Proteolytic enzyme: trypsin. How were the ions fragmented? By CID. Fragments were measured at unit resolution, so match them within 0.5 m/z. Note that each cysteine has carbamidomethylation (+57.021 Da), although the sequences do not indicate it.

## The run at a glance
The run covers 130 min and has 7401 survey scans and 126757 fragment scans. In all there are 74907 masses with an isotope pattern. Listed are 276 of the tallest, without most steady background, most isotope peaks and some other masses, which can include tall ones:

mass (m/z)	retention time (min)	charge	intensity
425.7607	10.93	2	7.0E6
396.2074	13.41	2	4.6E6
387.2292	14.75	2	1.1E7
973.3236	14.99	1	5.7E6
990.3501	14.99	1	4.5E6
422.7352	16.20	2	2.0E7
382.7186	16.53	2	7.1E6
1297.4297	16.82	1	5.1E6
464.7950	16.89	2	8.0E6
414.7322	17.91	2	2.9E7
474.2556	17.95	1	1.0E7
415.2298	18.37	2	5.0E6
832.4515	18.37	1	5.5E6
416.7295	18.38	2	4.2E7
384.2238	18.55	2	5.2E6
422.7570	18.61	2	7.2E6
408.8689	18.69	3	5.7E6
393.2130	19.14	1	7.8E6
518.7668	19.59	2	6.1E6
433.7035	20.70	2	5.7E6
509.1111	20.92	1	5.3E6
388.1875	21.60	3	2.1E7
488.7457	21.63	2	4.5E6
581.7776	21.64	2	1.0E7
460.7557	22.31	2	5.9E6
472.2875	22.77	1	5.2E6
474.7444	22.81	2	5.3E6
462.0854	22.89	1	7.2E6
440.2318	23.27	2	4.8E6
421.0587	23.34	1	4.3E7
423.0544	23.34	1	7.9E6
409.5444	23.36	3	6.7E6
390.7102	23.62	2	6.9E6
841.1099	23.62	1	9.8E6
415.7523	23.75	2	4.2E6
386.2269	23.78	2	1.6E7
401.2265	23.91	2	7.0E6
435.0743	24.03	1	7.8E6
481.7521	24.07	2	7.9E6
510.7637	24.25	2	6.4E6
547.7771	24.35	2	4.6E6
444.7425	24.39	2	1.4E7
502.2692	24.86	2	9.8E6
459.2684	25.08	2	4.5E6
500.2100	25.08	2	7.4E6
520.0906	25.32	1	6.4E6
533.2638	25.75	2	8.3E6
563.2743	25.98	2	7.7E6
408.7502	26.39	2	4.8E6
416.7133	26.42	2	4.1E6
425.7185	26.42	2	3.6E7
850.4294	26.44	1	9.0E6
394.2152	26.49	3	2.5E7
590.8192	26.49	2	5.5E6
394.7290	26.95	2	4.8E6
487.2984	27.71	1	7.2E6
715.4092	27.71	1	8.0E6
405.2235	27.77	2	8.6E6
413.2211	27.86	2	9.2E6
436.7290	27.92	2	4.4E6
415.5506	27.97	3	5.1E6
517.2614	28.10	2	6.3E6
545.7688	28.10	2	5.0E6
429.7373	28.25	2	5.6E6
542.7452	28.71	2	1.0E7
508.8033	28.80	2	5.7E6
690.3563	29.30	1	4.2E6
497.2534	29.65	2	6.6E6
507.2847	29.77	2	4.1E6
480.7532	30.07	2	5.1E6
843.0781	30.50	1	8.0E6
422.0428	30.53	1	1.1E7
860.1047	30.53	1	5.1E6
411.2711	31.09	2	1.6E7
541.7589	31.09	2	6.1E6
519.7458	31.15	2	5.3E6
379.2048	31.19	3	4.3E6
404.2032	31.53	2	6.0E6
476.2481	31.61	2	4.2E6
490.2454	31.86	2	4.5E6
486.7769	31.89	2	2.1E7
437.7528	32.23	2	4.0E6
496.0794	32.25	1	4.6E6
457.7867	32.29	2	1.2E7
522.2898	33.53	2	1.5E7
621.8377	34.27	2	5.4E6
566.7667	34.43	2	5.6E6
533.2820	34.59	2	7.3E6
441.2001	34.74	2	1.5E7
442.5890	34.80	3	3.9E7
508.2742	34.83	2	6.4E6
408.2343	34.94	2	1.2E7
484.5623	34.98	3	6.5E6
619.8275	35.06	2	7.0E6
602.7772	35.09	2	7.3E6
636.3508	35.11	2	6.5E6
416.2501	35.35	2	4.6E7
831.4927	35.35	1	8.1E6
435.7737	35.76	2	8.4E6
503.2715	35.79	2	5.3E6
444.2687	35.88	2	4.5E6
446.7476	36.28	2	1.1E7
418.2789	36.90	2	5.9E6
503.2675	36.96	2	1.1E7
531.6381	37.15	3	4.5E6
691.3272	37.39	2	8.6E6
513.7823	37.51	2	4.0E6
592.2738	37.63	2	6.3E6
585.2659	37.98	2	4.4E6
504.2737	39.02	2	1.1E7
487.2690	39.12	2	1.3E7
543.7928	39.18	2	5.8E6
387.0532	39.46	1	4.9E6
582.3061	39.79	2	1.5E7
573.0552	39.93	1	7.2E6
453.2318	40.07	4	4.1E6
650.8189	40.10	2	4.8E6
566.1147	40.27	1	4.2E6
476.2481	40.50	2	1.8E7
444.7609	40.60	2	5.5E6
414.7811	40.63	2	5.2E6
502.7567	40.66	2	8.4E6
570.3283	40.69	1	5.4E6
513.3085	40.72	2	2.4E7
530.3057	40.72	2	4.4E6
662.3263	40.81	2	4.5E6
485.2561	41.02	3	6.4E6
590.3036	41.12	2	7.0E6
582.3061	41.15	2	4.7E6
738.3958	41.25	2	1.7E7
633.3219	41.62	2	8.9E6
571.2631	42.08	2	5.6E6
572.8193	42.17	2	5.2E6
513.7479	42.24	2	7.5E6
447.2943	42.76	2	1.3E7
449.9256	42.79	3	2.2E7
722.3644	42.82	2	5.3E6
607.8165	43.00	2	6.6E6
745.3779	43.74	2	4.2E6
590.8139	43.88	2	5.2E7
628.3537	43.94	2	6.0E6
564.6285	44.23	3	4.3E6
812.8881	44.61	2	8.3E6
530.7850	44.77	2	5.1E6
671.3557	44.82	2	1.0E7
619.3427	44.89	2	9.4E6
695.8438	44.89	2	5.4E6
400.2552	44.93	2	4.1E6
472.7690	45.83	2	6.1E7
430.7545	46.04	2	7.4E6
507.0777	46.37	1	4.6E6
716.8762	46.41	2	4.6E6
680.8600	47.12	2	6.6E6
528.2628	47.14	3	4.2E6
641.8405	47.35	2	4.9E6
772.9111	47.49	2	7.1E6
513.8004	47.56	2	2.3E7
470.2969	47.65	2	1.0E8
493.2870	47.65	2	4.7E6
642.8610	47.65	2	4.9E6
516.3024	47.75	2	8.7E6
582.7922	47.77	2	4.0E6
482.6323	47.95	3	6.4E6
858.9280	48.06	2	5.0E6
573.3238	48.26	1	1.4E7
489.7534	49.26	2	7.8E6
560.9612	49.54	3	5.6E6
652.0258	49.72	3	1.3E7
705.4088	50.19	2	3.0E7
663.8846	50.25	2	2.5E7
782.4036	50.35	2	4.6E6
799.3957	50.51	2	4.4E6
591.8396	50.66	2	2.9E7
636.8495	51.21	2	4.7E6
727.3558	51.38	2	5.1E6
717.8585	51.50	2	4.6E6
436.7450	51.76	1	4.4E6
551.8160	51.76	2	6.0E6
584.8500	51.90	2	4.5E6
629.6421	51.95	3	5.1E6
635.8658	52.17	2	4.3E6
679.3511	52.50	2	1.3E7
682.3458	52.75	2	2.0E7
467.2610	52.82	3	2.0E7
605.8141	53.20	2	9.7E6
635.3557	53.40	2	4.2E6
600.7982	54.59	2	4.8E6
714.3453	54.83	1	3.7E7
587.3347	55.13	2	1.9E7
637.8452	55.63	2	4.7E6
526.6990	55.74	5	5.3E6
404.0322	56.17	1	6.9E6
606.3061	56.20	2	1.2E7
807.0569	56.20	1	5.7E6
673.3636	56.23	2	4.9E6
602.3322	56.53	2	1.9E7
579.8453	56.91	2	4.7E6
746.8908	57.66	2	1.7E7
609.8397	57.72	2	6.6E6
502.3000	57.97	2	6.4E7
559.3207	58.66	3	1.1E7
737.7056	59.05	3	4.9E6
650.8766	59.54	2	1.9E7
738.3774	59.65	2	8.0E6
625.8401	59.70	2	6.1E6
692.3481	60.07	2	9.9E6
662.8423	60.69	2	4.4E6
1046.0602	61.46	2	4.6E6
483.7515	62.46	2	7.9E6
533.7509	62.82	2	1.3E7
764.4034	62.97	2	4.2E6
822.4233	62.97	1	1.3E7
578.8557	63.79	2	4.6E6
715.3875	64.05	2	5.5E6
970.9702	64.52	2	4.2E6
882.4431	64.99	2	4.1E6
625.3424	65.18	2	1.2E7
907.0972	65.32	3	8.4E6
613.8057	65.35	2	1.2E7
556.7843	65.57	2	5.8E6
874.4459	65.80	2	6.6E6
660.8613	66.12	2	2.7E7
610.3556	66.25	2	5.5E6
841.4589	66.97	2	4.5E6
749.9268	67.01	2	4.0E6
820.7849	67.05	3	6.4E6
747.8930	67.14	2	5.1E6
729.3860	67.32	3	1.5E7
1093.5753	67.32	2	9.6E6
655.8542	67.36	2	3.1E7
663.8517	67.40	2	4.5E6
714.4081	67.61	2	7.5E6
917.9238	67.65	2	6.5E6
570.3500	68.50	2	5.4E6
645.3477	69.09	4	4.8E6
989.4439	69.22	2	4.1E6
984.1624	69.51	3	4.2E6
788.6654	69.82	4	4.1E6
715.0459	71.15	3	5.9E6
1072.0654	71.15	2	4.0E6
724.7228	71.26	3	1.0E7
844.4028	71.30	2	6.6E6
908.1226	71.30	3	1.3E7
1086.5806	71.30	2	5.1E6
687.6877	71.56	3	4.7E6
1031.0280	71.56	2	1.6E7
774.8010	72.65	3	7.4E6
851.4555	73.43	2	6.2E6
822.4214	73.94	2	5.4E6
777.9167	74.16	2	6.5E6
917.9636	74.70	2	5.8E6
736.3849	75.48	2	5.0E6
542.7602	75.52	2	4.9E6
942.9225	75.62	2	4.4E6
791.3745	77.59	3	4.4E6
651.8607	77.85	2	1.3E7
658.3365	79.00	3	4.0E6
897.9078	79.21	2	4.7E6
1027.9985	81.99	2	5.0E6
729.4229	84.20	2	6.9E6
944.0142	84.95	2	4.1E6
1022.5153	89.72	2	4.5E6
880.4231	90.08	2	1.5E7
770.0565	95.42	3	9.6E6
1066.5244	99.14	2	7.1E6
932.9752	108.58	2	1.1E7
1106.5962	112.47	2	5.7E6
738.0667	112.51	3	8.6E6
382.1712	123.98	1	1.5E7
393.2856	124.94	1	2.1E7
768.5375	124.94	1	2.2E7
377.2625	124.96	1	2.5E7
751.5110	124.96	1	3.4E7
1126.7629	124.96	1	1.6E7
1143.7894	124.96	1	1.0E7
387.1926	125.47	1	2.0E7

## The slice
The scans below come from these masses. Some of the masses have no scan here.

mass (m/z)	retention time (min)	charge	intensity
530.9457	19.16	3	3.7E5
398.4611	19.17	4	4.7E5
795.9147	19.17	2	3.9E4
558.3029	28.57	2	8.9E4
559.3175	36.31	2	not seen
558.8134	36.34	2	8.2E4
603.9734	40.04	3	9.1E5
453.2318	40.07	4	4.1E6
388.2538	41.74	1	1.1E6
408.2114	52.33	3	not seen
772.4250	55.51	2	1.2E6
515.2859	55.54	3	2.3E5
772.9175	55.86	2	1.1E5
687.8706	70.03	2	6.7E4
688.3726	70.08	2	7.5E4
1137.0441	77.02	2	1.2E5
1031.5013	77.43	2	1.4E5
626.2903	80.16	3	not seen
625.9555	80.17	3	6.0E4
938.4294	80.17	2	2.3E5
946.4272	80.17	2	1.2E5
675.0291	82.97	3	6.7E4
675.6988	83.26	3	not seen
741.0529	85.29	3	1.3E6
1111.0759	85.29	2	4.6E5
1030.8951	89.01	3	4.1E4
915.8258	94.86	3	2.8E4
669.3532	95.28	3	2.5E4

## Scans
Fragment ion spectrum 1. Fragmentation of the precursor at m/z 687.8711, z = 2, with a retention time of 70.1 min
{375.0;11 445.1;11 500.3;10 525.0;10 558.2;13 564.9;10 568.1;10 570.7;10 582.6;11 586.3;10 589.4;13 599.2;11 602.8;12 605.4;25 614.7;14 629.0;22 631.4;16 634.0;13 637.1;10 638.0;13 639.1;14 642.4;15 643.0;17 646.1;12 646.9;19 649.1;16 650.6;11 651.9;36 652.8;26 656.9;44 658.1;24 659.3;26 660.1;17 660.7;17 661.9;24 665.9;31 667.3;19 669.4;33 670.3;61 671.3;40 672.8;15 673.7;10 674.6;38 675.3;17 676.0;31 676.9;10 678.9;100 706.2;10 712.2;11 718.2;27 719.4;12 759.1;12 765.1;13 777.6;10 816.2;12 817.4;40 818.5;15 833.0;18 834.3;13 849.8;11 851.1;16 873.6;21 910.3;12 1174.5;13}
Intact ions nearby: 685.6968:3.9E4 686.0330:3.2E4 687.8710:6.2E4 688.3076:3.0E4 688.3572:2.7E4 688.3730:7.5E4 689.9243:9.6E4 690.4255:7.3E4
Fragment assignments: 375.0: y(3), 589.4: y(5), 718.2: y(6), 817.4: y(7), 1174.5: y(10), 631.4: y(11)(2+), 445.1: b(4), 558.2: b(5), 678.9: p-H2O(2+), 719.4: y(6) 13C, 818.5: y(7) 13C
Proposed sequence: LSDEIVETILDK
Assignment confidence: 99%
Not ruled out: -

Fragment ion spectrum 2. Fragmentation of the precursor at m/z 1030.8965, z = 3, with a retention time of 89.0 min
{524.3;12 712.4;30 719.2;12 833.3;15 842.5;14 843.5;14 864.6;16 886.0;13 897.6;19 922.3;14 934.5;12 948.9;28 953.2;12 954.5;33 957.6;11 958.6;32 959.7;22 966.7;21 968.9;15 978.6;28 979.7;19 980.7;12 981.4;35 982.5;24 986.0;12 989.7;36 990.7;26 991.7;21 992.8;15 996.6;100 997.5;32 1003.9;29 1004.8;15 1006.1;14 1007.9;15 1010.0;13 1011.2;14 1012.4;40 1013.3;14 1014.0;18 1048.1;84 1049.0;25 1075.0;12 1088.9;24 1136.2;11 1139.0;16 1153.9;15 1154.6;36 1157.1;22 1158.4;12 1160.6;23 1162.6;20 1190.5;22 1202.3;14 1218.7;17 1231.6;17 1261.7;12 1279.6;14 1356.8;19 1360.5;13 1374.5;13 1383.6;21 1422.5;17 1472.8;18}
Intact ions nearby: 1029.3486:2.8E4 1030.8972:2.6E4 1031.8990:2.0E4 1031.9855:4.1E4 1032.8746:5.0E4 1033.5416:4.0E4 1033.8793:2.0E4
Fragment assignments: 524.3: y(4), 712.4: y(6), 958.6: y(8), 1160.6: y(10), 1231.6: y(11), 1048.1: y(21)(2+), 897.6: b(9), 996.6: b(10), 1261.7: b(13), 1190.5: b(25)(2+), 1422.5: b(29)(2+), 1472.8: b(30)(2+), 978.6: b(10)-H2O, 959.7: y(8) 13C, 979.7: b(10)-H2O 13C, 997.5: b(10) 13C
Proposed sequence: IASGLTQILVPAPVVGGSAQASDFVSTYITK
Assignment confidence: 90%
Not ruled out: -

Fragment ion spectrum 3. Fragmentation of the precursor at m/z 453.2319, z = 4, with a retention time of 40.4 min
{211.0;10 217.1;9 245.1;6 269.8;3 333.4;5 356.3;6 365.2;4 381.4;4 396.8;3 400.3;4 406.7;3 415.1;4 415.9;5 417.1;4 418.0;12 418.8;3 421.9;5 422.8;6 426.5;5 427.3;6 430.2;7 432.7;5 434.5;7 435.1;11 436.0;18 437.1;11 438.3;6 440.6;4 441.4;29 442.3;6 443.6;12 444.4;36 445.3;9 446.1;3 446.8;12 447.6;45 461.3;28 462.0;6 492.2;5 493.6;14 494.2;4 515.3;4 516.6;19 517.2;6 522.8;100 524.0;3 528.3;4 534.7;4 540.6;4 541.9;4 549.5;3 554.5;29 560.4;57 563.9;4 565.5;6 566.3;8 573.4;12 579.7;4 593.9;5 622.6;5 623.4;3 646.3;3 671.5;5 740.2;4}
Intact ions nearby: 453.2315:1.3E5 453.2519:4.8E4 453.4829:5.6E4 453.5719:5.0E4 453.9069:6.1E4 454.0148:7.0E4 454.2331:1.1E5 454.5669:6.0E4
Fragment assignments: 461.3: y(4), 573.4: y(10)(2+), 493.6: y(13)(3+), 522.8: y(14)(3+), 560.4: y(15)(3+), 245.1: b(2), 566.3: b(5), 217.1: a(2)
Proposed sequence: MLSPHVLGVDHYNTAR
Assignment confidence: 99%
Not ruled out: -

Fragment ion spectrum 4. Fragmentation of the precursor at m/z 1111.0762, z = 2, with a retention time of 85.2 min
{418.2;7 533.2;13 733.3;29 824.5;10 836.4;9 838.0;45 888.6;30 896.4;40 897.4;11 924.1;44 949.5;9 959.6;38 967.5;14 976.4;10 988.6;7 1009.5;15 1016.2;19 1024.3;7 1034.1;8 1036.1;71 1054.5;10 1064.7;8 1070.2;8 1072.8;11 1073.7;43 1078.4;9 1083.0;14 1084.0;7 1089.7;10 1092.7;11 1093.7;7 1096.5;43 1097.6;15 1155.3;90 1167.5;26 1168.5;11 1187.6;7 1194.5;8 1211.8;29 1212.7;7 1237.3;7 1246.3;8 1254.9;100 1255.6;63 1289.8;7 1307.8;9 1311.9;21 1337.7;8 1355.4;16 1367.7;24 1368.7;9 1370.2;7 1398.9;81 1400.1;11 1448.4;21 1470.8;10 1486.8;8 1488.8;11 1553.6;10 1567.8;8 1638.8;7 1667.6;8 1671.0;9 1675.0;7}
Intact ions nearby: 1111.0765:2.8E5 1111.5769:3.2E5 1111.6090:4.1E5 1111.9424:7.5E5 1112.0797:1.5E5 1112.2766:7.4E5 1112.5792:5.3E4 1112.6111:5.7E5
Fragment assignments: 418.2: y(4), 533.2: y(5), 733.3: y(7), 896.4: y(8), 1009.5: y(9), 1096.5: y(10), 1167.5: y(11), 1367.7: y(13), 1567.8: y(15), 1638.8: y(16), 967.5: b(12), 1054.5: b(13), 1212.7: b(15), 1488.8: b(17), 836.4: b(11)-H2O, 949.5: b(12)-H2O, 1307.8: b(16)-H2O, 1470.8: b(17)-H2O, 1671.0: b(19)-H2O, 897.4: y(8) 13C, 1097.6: y(10) 13C, 1168.5: y(11) 13C, 1368.7: y(13) 13C
Proposed sequence: AAAGLGAAASLLSASLYTVDGGER
Assignment confidence: 99%
Not ruled out: -

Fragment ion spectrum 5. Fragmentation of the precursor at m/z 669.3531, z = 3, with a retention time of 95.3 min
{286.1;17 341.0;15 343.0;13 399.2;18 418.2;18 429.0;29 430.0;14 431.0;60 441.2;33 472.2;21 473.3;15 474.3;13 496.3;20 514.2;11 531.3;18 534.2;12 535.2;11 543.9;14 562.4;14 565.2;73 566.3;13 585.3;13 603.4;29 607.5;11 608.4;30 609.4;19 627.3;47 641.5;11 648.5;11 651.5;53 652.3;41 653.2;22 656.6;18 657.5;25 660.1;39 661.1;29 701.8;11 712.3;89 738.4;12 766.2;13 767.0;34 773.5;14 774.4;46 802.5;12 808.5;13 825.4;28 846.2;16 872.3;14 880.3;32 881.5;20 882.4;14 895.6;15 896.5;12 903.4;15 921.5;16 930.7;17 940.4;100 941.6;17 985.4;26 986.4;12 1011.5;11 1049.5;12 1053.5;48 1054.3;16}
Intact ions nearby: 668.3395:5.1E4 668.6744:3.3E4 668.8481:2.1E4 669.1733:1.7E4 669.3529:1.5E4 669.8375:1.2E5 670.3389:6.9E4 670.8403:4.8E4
Fragment assignments: 531.3: y(5), 773.5: y(7), 603.4: y(11)(2+), 872.3: b(8), 985.4: b(9), 543.9: b(10)(2+), 738.4: b(13)(2+), 767.0: b(14)(2+), 880.3: b(16)(2+), 930.7: b(17)(2+), 712.3: b(6)-H2O, 986.4: b(9) 13C
Proposed sequence: [-17.0265]-QYPDKDAAITFLEGIITK
Assignment confidence: 99%
Not ruled out: -

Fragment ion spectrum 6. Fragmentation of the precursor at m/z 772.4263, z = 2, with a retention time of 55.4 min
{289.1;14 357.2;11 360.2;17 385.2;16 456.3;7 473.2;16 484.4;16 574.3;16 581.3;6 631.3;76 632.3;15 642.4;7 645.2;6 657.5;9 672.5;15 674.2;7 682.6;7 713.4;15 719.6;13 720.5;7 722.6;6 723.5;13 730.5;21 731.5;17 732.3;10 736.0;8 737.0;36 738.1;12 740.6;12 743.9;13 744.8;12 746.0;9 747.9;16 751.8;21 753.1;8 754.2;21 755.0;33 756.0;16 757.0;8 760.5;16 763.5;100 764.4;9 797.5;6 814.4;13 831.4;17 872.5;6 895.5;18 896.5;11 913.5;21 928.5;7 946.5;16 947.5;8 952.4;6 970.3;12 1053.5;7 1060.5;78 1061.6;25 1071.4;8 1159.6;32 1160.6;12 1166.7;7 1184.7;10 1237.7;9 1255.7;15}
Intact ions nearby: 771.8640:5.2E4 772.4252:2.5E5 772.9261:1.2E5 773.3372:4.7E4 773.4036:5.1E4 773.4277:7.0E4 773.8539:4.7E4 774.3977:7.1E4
Fragment assignments: 289.1: y(3), 360.2: y(4), 473.2: y(5), 574.3: y(6), 631.3: y(7), 730.5: y(8), 831.4: y(9), 946.5: y(10), 1060.5: y(11), 1159.6: y(12), 672.5: y(14)(2+), 385.2: b(4), 484.4: b(5), 713.4: b(7), 814.4: b(8), 913.5: b(9), 1184.7: b(12), 1255.7: b(13), 928.5: y(10)-H2O, 581.3: b(6)-NH3, 797.5: b(8)-NH3, 895.5: b(9)-H2O, 952.4: b(10)-H2O, 1053.5: b(11)-H2O, 1166.7: b(12)-H2O, 1237.7: b(13)-H2O, 763.5: p-H2O(2+), 632.3: y(7) 13C, 947.5: y(10) 13C, 1061.6: y(11) 13C, 1160.6: y(12) 13C
Proposed sequence: VTALVNDTVGTLAGGR
Assignment confidence: 99%
Not ruled out: -

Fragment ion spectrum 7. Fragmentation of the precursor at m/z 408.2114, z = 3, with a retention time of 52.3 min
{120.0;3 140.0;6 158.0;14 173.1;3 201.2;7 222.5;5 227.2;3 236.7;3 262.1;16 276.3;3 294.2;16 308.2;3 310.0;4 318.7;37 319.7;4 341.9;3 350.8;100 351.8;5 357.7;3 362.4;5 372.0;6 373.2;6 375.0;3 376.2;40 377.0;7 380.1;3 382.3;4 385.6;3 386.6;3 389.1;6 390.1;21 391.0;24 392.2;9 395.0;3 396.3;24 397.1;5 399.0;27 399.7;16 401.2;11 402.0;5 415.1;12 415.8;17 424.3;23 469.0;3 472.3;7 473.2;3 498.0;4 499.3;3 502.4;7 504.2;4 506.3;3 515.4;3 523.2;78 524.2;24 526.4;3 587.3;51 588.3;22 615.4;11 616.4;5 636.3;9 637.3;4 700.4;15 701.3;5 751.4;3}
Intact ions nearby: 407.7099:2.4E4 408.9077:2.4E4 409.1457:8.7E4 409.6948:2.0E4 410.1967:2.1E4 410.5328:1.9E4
Fragment assignments: 376.2: y(3), 523.2: y(4), 262.1: y(4)(2+), 636.3: y(5), 318.7: y(5)(2+), 751.4: y(6), 472.3: b(4), 587.3: b(5), 294.2: b(5)(2+), 700.4: b(6), 350.8: b(6)(2+), 424.3: b(7)(2+), 308.2: b(3)-NH3, 415.1: b(7)-H2O(2+), 120.0: Imm-F, 377.0: y(3) 13C, 473.2: b(4) 13C, 524.2: y(4) 13C, 588.3: b(5) 13C, 637.3: y(5) 13C, 701.3: b(6) 13C
Proposed sequence: RAPFDLFDNK
Assignment confidence: 98%
Not ruled out: -

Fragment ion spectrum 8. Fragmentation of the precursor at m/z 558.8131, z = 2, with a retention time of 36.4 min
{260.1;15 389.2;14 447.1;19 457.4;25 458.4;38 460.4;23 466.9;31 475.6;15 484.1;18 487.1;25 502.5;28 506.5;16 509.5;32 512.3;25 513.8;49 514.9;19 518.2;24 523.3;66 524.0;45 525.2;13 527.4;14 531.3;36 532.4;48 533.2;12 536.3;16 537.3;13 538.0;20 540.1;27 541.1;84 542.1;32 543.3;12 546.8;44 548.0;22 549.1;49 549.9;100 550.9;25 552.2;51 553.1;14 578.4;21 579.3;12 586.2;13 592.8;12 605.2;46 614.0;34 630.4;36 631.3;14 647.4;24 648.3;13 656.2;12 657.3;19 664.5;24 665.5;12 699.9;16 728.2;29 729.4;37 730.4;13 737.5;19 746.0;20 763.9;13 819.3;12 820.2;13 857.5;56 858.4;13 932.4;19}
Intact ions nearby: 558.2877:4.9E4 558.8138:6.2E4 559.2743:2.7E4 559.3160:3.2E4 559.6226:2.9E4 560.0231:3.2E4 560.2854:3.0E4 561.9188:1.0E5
Fragment assignments: 389.2: y(3), 460.4: y(4), 531.3: y(5), 630.4: y(6), 729.4: y(7), 857.5: y(8), 509.5: y(9)(2+), 260.1: b(2), 487.1: b(4), 586.2: b(5), 657.3: b(6), 728.2: b(7), 549.9: p-H2O(2+), 631.3: y(6) 13C, 730.4: y(7) 13C, 858.4: y(8) 13C
Proposed sequence: VCQVVAATLR
Assignment confidence: 99%
Not ruled out: -

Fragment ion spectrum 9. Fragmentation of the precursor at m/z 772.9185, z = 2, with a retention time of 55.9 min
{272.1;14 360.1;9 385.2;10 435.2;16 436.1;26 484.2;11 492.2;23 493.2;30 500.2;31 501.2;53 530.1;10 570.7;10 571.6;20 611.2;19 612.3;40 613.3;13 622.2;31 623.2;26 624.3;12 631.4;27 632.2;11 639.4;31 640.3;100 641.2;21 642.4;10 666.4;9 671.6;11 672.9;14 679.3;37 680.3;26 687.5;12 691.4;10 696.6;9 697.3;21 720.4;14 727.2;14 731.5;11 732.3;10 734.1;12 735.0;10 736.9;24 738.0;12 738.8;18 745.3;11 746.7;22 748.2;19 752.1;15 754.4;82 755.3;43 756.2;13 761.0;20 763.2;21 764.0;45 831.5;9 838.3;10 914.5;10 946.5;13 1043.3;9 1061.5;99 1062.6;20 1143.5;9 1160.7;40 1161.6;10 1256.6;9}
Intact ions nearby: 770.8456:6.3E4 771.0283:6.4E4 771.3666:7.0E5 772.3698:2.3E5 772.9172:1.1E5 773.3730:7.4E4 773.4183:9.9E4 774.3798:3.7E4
Against scan 6, this peptide measures about 0.98 Da heavier. Shared peaks include that scan's b(4), b(5), y(4), y(7), y(9), y(10) and y(14)(2+).
Fragment assignments: 360.1: y(4), 631.4: y(7), 831.5: y(9), 946.5: y(10), 1061.5: y(11), 1160.7: y(12), 672.9: y(14)(2+), 272.1: b(3), 385.2: b(4), 484.2: b(5), 914.5: b(9), 1256.6: b(13), 1143.5: y(12)-NH3, 697.3: b(7)-NH3, 764.0: p-H2O(2+), 632.2: y(7) 13C, 1062.6: y(11) 13C, 1161.6: y(12) 13C
Proposed sequence: VTALVN[+0.9840]DTVGTLAGGR
Assignment confidence: 98%
Not ruled out: -

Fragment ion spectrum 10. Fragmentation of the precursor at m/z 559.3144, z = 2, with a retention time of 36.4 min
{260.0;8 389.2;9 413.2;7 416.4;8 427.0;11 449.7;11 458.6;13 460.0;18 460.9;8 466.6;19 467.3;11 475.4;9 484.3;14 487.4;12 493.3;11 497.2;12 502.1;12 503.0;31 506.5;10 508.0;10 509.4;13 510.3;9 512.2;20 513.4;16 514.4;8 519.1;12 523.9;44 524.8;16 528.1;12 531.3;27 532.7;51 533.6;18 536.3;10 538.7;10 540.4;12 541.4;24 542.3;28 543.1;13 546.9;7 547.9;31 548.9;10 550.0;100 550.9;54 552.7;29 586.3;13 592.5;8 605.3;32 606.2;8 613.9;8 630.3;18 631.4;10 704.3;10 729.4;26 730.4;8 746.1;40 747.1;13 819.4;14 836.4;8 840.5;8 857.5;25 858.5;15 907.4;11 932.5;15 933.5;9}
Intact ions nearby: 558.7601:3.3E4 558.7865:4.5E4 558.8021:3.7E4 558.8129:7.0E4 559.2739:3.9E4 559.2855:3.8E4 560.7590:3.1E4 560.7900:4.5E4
Fragment assignments: 389.2: y(3), 531.3: y(5), 630.3: y(6), 729.4: y(7), 857.5: y(8), 509.4: y(9)(2+), 260.0: b(2), 586.3: b(5), 840.5: y(8)-NH3, 550.0: p-H2O(2+), 631.4: y(6) 13C, 730.4: y(7) 13C, 858.5: y(8) 13C
Proposed sequence: VCQVVAATLR isolated at M+1
Assignment confidence: 99%
Not ruled out: -

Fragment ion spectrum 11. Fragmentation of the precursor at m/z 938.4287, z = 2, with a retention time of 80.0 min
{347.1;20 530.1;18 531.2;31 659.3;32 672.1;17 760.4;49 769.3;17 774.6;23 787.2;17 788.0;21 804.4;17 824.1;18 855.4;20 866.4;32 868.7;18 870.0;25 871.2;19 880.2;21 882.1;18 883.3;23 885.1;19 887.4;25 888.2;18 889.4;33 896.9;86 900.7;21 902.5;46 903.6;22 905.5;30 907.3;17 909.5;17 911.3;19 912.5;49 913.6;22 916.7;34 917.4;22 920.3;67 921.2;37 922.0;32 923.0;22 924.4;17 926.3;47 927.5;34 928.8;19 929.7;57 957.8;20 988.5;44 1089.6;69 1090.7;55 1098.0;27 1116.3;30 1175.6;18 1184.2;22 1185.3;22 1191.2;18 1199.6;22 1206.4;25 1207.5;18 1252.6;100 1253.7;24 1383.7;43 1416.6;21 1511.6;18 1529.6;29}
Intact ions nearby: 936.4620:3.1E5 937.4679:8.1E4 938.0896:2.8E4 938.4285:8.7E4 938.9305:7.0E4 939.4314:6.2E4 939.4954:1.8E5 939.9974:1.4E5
Fragment assignments: 347.1: y(3), 531.2: y(5), 659.3: y(6), 760.4: y(7), 988.5: y(9), 1089.6: y(10), 1252.6: y(11), 1383.7: y(12), 787.2: b(6), 888.2: b(7), 1116.3: b(9), 1416.6: b(12), 1529.6: b(13), 855.4: y(8)-H2O, 769.3: b(6)-H2O, 1511.6: b(13)-H2O, 929.7: p-H2O(2+), 1090.7: y(10) 13C, 1253.7: y(11) 13C
Proposed sequence: TMEMMYTDITQALEAK
Assignment confidence: 99%
Not ruled out: -

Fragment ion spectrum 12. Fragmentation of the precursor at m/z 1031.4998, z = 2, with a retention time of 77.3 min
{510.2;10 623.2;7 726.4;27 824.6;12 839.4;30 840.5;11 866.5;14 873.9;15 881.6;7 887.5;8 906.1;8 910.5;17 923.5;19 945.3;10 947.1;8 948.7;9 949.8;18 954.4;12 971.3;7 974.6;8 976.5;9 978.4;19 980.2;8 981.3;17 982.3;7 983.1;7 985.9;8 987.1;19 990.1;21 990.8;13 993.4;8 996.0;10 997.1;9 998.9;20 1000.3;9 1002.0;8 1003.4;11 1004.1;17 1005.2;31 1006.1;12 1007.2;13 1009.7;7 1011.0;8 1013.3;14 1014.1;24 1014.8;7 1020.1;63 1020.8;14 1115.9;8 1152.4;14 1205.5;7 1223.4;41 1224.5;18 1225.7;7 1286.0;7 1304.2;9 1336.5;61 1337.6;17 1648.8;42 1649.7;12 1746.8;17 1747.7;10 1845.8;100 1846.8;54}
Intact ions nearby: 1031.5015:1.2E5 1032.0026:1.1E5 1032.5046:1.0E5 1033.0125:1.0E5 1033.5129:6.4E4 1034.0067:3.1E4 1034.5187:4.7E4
Fragment assignments: 726.4: y(7), 839.4: y(8), 910.5: y(9), 1648.8: y(17), 1152.4: b(12), 1223.4: b(13), 1336.5: b(14), 1746.8: b(18), 1845.8: b(19), 993.4: b(10)-NH3, 1205.5: b(13)-H2O, 840.5: y(8) 13C, 1224.5: b(13) 13C, 1337.6: b(14) 13C, 1649.7: y(17) 13C, 1747.7: b(18) 13C, 1846.8: b(19) 13C
Proposed sequence: NAEVPDDDGPAAALPDVVVPT
Assignment confidence: 90%
Not ruled out: -

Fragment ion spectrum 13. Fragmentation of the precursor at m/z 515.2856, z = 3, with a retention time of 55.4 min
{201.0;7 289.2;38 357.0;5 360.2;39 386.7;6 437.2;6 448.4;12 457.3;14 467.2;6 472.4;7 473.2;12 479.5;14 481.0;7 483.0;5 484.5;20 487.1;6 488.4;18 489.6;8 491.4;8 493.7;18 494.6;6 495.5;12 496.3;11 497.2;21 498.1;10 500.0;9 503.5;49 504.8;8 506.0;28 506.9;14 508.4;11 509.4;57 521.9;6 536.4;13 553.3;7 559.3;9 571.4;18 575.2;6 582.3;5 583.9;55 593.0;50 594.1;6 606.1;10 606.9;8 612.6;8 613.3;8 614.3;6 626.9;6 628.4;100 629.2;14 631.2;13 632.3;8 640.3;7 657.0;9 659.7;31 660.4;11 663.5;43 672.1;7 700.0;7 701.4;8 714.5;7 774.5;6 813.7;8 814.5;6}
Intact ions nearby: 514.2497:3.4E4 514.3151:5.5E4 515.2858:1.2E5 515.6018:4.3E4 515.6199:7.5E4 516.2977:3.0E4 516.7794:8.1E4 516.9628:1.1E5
The same neutral mass as scan 6, at another charge and at about the same time. Recurring here: that scan's y(3), y(4) and y(5).
Fragment assignments: 289.2: y(3), 360.2: y(4), 473.2: y(5), 201.0: b(2), 457.3: b(9)(2+), 536.4: b(11)(2+), 593.0: b(12)(2+), 628.4: b(13)(2+), 657.0: b(14)(2+), 613.3: y(7)-H2O, 571.4: y(12)-H2O(2+), 663.5: y(14)-H2O(2+), 448.4: b(9)-H2O(2+), 583.9: b(12)-H2O(2+), 509.4: p-H2O(3+)
Proposed sequence: VTALVNDTVGTLAGGR
Assignment confidence: 90%
Not ruled out: -

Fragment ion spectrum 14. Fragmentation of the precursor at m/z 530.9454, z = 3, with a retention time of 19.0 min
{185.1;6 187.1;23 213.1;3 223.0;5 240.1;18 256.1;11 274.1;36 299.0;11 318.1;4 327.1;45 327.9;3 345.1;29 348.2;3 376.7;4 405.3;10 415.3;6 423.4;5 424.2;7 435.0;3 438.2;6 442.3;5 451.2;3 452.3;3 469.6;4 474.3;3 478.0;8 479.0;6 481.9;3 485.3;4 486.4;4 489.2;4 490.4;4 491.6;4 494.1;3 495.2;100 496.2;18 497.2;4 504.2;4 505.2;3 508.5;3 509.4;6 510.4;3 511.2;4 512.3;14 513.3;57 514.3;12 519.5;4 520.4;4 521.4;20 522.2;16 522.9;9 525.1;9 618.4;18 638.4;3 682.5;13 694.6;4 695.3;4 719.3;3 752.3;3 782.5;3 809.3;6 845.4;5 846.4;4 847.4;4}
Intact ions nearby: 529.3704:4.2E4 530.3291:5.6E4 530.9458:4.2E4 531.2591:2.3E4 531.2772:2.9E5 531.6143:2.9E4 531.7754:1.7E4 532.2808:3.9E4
Fragment assignments: 438.2: y(4), 509.4: y(5), 638.4: y(6), 695.3: y(7), 752.3: y(8), 376.7: y(8)(2+), 809.3: y(9), 405.3: y(9)(2+), 513.3: y(11)(2+), 618.4: y(13)(2+), 682.5: y(14)(2+), 327.1: b(6)(2+), 782.5: b(7), 187.1: y(2)-NH3, 525.1: p-H2O(3+)
Proposed sequence: NLKPISEGGGEAPHGK
Assignment confidence: 99%
Not ruled out: -

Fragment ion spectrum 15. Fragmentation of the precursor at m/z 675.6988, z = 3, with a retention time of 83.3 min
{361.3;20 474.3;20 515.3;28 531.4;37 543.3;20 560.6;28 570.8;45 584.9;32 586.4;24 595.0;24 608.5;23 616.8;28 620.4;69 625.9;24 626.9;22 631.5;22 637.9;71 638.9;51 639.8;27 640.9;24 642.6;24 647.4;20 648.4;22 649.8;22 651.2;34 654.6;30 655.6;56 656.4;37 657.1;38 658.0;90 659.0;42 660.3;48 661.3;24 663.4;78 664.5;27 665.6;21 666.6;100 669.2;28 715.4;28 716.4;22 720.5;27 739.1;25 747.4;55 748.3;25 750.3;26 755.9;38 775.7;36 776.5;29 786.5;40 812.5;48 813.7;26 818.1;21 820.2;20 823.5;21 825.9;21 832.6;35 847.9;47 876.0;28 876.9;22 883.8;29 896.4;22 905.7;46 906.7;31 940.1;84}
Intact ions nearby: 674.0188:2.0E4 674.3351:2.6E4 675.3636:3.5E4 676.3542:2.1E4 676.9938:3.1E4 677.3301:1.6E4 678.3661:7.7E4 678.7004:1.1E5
Fragment assignments: 474.3: y(4), 531.4: y(5), 660.3: y(6), 818.1: y(15)(2+), 625.9: b(11)(2+), 775.7: b(14)(2+), 361.3: y(3) or a(3), 669.2: p-H2O(3+), 661.3: y(6) 13C
Proposed sequence: QYPDKDAAITFLEGIITK isolated at M+2
Assignment confidence: 40%
Not ruled out: -

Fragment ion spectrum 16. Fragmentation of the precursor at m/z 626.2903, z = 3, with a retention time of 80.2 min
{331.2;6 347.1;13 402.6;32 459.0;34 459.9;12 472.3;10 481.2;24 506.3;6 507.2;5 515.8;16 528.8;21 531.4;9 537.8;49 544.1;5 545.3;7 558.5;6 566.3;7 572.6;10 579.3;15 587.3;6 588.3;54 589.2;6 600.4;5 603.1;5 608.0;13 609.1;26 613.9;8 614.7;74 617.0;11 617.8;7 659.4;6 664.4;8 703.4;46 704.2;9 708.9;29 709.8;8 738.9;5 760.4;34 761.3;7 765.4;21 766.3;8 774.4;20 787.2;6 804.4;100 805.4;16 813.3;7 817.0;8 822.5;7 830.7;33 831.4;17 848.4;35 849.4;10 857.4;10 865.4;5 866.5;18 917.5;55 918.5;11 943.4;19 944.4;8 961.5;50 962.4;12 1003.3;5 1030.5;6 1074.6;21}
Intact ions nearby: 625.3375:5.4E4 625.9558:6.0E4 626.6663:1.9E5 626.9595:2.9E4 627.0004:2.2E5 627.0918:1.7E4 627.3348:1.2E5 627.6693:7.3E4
Fragment assignments: 347.1: y(3), 531.4: y(5), 659.4: y(6), 760.4: y(7), 545.3: y(10)(2+), 822.5: y(14)(2+), 787.2: b(6), 1003.3: b(8), 609.1: b(10)(2+), 708.9: b(12)(2+), 765.4: b(13)(2+), 865.4: b(15)(2+), 600.4: b(10)-H2O(2+), 664.4: b(11)-H2O(2+), 761.3: y(7) 13C
Proposed sequence: TMEMMYTDITQALEAK isolated at M+1
Assignment confidence: 90%
Not ruled out: -

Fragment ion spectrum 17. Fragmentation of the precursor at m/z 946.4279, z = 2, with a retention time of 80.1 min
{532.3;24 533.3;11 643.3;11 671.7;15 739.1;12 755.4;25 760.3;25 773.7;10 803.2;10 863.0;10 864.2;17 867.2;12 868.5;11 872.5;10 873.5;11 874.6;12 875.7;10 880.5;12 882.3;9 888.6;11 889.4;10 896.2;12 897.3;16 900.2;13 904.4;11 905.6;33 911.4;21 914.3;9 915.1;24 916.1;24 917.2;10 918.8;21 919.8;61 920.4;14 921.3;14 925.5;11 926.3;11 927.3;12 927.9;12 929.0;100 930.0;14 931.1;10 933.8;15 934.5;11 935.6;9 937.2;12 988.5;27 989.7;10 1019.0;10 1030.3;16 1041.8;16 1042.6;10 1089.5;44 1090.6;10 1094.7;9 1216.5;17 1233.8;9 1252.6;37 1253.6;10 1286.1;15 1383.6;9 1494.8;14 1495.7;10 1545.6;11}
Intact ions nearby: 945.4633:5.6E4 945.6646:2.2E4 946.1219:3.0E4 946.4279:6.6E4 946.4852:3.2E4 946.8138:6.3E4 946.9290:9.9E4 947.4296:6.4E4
Against scan 11, this peptide measures about 16.00 Da heavier. Shared peaks include scan 11's y(7), y(9), y(10), y(11) and y(12). Moved by the same mass: scan 11's b(6) to 803.2, b(7) to 904.4, b(13) to 1545.6.
Fragment assignments: 760.3: y(7), 873.5: y(8), 988.5: y(9), 1089.5: y(10), 1252.6: y(11), 1383.6: y(12), 803.2: b(6), 904.4: b(7), 1545.6: b(13), 937.2: p-H2O(2+), 989.7: y(9) 13C, 1090.6: y(10) 13C, 1253.6: y(11) 13C
Proposed sequence: TM[+15.9949]EMMYTDITQALEAK
Assignment confidence: 55%
Not ruled out: TMEM[+15.9949]MYTDITQALEAK, probability 35%; TMEMM[+15.9949]YTDITQALEAK, probability 10%
These differ only in where the modification sits.

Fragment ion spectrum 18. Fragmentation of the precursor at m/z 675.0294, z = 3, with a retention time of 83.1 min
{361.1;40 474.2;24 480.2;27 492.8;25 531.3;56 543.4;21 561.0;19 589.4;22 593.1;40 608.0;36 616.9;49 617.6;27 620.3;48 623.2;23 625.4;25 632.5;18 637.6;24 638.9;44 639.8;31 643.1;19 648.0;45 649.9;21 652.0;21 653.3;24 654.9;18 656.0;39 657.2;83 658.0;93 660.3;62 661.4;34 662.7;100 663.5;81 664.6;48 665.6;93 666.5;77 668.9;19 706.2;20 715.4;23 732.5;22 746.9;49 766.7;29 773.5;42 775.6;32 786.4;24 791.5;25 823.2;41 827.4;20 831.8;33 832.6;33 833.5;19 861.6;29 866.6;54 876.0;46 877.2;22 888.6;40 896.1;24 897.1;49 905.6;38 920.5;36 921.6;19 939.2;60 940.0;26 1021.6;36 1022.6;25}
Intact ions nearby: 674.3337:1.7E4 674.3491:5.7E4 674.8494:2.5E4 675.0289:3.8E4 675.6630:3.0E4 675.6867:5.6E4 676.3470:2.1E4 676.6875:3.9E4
Against scan 5, the neutral mass is about 17.03 Da heavier. The peaks in common include that scan's y(5) and y(7). Shifted by that mass, divided by the ion's charge: that scan's b(13)(2+) to 746.9, b(14)(2+) to 775.6, b(16)(2+) to 888.6, b(17)(2+) to 939.2.
Fragment assignments: 474.2: y(4), 531.3: y(5), 660.3: y(6), 773.5: y(7), 920.5: y(8), 1021.6: y(9), 638.9: y(12)(2+), 866.6: y(16)(2+), 746.9: b(13)(2+), 775.6: b(14)(2+), 831.8: b(15)(2+), 888.6: b(16)(2+), 939.2: b(17)(2+), 492.8: b(9)-H2O(2+), 543.4: b(10)-H2O(2+), 361.1: y(3) or a(3), 661.4: y(6) 13C, 921.6: y(8) 13C, 1022.6: y(9) 13C
Proposed sequence: QYPDKDAAITFLEGIITK
Assignment confidence: 99%
Not ruled out: -

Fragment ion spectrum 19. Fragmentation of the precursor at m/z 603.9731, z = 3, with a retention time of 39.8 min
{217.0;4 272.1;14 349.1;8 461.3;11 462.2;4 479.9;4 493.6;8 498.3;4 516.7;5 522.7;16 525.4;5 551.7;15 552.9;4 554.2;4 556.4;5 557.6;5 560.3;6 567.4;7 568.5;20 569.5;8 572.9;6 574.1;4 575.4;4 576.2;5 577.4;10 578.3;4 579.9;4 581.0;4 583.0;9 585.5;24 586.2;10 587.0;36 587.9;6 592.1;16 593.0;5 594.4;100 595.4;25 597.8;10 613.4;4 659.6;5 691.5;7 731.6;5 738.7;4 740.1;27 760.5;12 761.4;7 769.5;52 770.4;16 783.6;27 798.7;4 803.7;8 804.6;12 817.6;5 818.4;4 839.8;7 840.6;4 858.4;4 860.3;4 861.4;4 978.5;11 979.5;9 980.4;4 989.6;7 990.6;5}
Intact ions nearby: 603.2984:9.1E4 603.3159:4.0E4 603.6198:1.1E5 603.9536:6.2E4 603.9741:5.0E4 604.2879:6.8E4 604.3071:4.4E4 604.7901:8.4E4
Fragment assignments: 461.3: y(4), 691.5: y(12)(2+), 740.1: y(13)(2+), 493.6: y(13)(3+), 783.6: y(14)(2+), 525.4: b(10)(2+), 858.4: y(7)-H2O, 760.5: b(7)-H2O, 522.7: y(14)(3+) or b(14)(3+), 462.2: y(4) 13C
Proposed sequence: MLSPHVLGVDHYNTAR
Assignment confidence: 99%
Not ruled out: -

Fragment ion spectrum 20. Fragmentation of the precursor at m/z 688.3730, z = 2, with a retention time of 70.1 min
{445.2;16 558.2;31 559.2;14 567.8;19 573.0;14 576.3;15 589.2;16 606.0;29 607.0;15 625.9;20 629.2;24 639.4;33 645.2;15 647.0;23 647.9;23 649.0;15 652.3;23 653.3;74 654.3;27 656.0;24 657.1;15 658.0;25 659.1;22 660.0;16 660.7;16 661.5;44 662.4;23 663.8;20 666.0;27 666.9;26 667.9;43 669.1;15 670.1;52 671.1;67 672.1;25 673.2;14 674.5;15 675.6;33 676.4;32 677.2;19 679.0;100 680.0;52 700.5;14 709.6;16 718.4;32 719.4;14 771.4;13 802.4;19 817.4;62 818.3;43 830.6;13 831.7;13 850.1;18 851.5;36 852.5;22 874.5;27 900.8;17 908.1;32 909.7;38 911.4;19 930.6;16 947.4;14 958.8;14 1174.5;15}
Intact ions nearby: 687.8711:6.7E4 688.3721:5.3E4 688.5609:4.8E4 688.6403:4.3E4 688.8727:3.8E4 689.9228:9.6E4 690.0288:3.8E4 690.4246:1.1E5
Fragment assignments: 589.2: y(5), 718.4: y(6), 817.4: y(7), 930.6: y(8), 1174.5: y(10), 445.2: b(4), 558.2: b(5), 679.0: p-H2O(2+), 559.2: b(5) 13C, 719.4: y(6) 13C
Proposed sequence: LSDEIVETILDK isolated at M+1
Assignment confidence: 60%
Not ruled out: -

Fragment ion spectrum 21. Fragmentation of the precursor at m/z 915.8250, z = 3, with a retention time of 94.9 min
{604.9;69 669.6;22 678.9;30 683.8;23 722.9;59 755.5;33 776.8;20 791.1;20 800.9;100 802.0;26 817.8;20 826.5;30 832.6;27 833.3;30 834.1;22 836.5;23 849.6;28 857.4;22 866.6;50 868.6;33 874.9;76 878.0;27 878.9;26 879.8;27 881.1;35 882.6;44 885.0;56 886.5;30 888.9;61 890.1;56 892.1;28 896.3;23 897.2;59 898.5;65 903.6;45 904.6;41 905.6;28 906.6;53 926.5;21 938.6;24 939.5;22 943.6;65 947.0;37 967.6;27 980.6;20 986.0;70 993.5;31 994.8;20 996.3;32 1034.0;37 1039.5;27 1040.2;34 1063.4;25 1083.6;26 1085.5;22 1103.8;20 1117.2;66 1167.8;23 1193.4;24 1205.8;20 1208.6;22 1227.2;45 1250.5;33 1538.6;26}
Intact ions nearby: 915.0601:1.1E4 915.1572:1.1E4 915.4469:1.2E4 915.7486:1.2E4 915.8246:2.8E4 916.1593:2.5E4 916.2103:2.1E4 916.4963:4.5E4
Fragment assignments: 755.5: y(7), 868.6: y(8), 1208.6: y(11), 604.9: y(11)(2+), 1117.2: y(20)(2+), 1167.8: y(21)(2+), 817.8: b(15)(2+), 874.9: b(16)(2+), 996.3: b(18)(2+), 980.6: y(9)-NH3, 669.6: y(12)-H2O(2+), 1039.5: b(19)(2+) or b(10)-H2O
Proposed sequence: LNLATPEGNFFVSFPNELSPIVIAR
Assignment confidence: 60%
Not ruled out: -

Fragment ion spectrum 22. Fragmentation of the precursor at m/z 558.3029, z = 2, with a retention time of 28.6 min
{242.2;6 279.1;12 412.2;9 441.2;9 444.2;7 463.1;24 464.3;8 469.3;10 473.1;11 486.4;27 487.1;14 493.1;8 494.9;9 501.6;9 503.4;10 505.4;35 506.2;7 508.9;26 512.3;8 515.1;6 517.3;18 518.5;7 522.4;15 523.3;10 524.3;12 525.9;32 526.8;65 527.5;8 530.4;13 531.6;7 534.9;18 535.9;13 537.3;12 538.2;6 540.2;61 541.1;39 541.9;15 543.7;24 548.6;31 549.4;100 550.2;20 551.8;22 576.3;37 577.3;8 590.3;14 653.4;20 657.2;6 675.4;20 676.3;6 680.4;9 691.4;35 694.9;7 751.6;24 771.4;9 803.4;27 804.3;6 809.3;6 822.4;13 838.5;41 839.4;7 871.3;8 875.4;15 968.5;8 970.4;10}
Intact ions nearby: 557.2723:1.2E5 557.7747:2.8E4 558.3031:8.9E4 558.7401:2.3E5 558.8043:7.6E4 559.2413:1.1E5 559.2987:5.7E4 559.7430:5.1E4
Fragment assignments: 463.1: y(3), 576.3: y(4), 675.4: y(5), 803.4: y(7), 508.9: y(10)(2+), 242.2: b(3), 441.2: b(6), 540.2: b(7), 653.4: b(8), 512.3: a(7), 549.4: p-H2O(2+), 464.3: y(3) 13C, 577.3: y(4) 13C, 676.3: y(5) 13C, 804.3: y(7) 13C
Proposed sequence: VAAAGAVICQR
Assignment confidence: 99%
Not ruled out: -

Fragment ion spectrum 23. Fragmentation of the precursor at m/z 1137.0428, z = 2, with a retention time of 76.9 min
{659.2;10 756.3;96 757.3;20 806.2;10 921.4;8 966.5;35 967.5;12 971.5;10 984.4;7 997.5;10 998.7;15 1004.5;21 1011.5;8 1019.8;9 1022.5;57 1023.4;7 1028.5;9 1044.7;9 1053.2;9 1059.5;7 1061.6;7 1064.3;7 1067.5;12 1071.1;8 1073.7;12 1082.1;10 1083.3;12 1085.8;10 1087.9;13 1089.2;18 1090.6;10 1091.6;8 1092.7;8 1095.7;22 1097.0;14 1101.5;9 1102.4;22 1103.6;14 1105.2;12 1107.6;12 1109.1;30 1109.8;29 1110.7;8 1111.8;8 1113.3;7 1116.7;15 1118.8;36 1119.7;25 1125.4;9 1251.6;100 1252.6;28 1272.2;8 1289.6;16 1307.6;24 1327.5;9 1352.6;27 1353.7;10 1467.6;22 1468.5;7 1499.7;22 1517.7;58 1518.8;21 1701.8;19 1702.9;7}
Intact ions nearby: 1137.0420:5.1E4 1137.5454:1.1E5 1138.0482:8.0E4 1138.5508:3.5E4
Fragment assignments: 756.3: y(6), 966.5: y(8), 1067.5: y(9), 1251.6: y(11), 1352.6: y(12), 1467.6: y(13), 921.4: b(8), 1022.5: b(9), 1307.6: b(12), 1517.7: b(14), 1004.5: b(9)-H2O, 1101.5: b(10)-H2O, 1289.6: b(12)-H2O, 1499.7: b(14)-H2O, 659.2: y(5) or b(6), 1701.8: y(15) or b(16), 757.3: y(6) 13C, 967.5: y(8) 13C, 1023.4: b(9) 13C, 1252.6: y(11) 13C, 1353.7: y(12) 13C, 1468.5: y(13) 13C, 1518.8: b(14) 13C
Proposed sequence: SEILESFDTPSTPIPSFDYK
Assignment confidence: 99%
Not ruled out: -

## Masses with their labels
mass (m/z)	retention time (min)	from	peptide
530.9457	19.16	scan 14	NLKPISEGGGEAPHGK
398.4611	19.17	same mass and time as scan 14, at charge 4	NLKPISEGGGEAPHGK
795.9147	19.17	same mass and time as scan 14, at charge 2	NLKPISEGGGEAPHGK
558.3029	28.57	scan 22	VAAAGAVICQR
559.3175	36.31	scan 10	VCQVVAATLR isolated at M+1
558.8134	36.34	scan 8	VCQVVAATLR
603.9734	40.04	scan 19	MLSPHVLGVDHYNTAR
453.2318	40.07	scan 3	MLSPHVLGVDHYNTAR
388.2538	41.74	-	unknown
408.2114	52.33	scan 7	RAPFDLFDNK
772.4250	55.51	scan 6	VTALVNDTVGTLAGGR
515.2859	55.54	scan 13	VTALVNDTVGTLAGGR
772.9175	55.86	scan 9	VTALVN[+0.9840]DTVGTLAGGR
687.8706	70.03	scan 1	LSDEIVETILDK
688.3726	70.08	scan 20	LSDEIVETILDK isolated at M+1 (uncertain)
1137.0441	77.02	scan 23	SEILESFDTPSTPIPSFDYK
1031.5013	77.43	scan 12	NAEVPDDDGPAAALPDVVVPT
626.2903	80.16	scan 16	TMEMMYTDITQALEAK isolated at M+1
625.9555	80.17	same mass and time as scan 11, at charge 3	TMEMMYTDITQALEAK
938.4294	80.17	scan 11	TMEMMYTDITQALEAK
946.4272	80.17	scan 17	TM[+15.9949]EMMYTDITQALEAK (site uncertain)
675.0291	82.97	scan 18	QYPDKDAAITFLEGIITK
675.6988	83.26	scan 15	QYPDKDAAITFLEGIITK isolated at M+2 (only a guess)
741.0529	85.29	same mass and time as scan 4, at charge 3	AAAGLGAAASLLSASLYTVDGGER
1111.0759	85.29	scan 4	AAAGLGAAASLLSASLYTVDGGER
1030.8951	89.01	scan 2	IASGLTQILVPAPVVGGSAQASDFVSTYITK
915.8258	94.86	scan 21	LNLATPEGNFFVSFPNELSPIVIAR (uncertain)
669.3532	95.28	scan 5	[-17.0265]-QYPDKDAAITFLEGIITK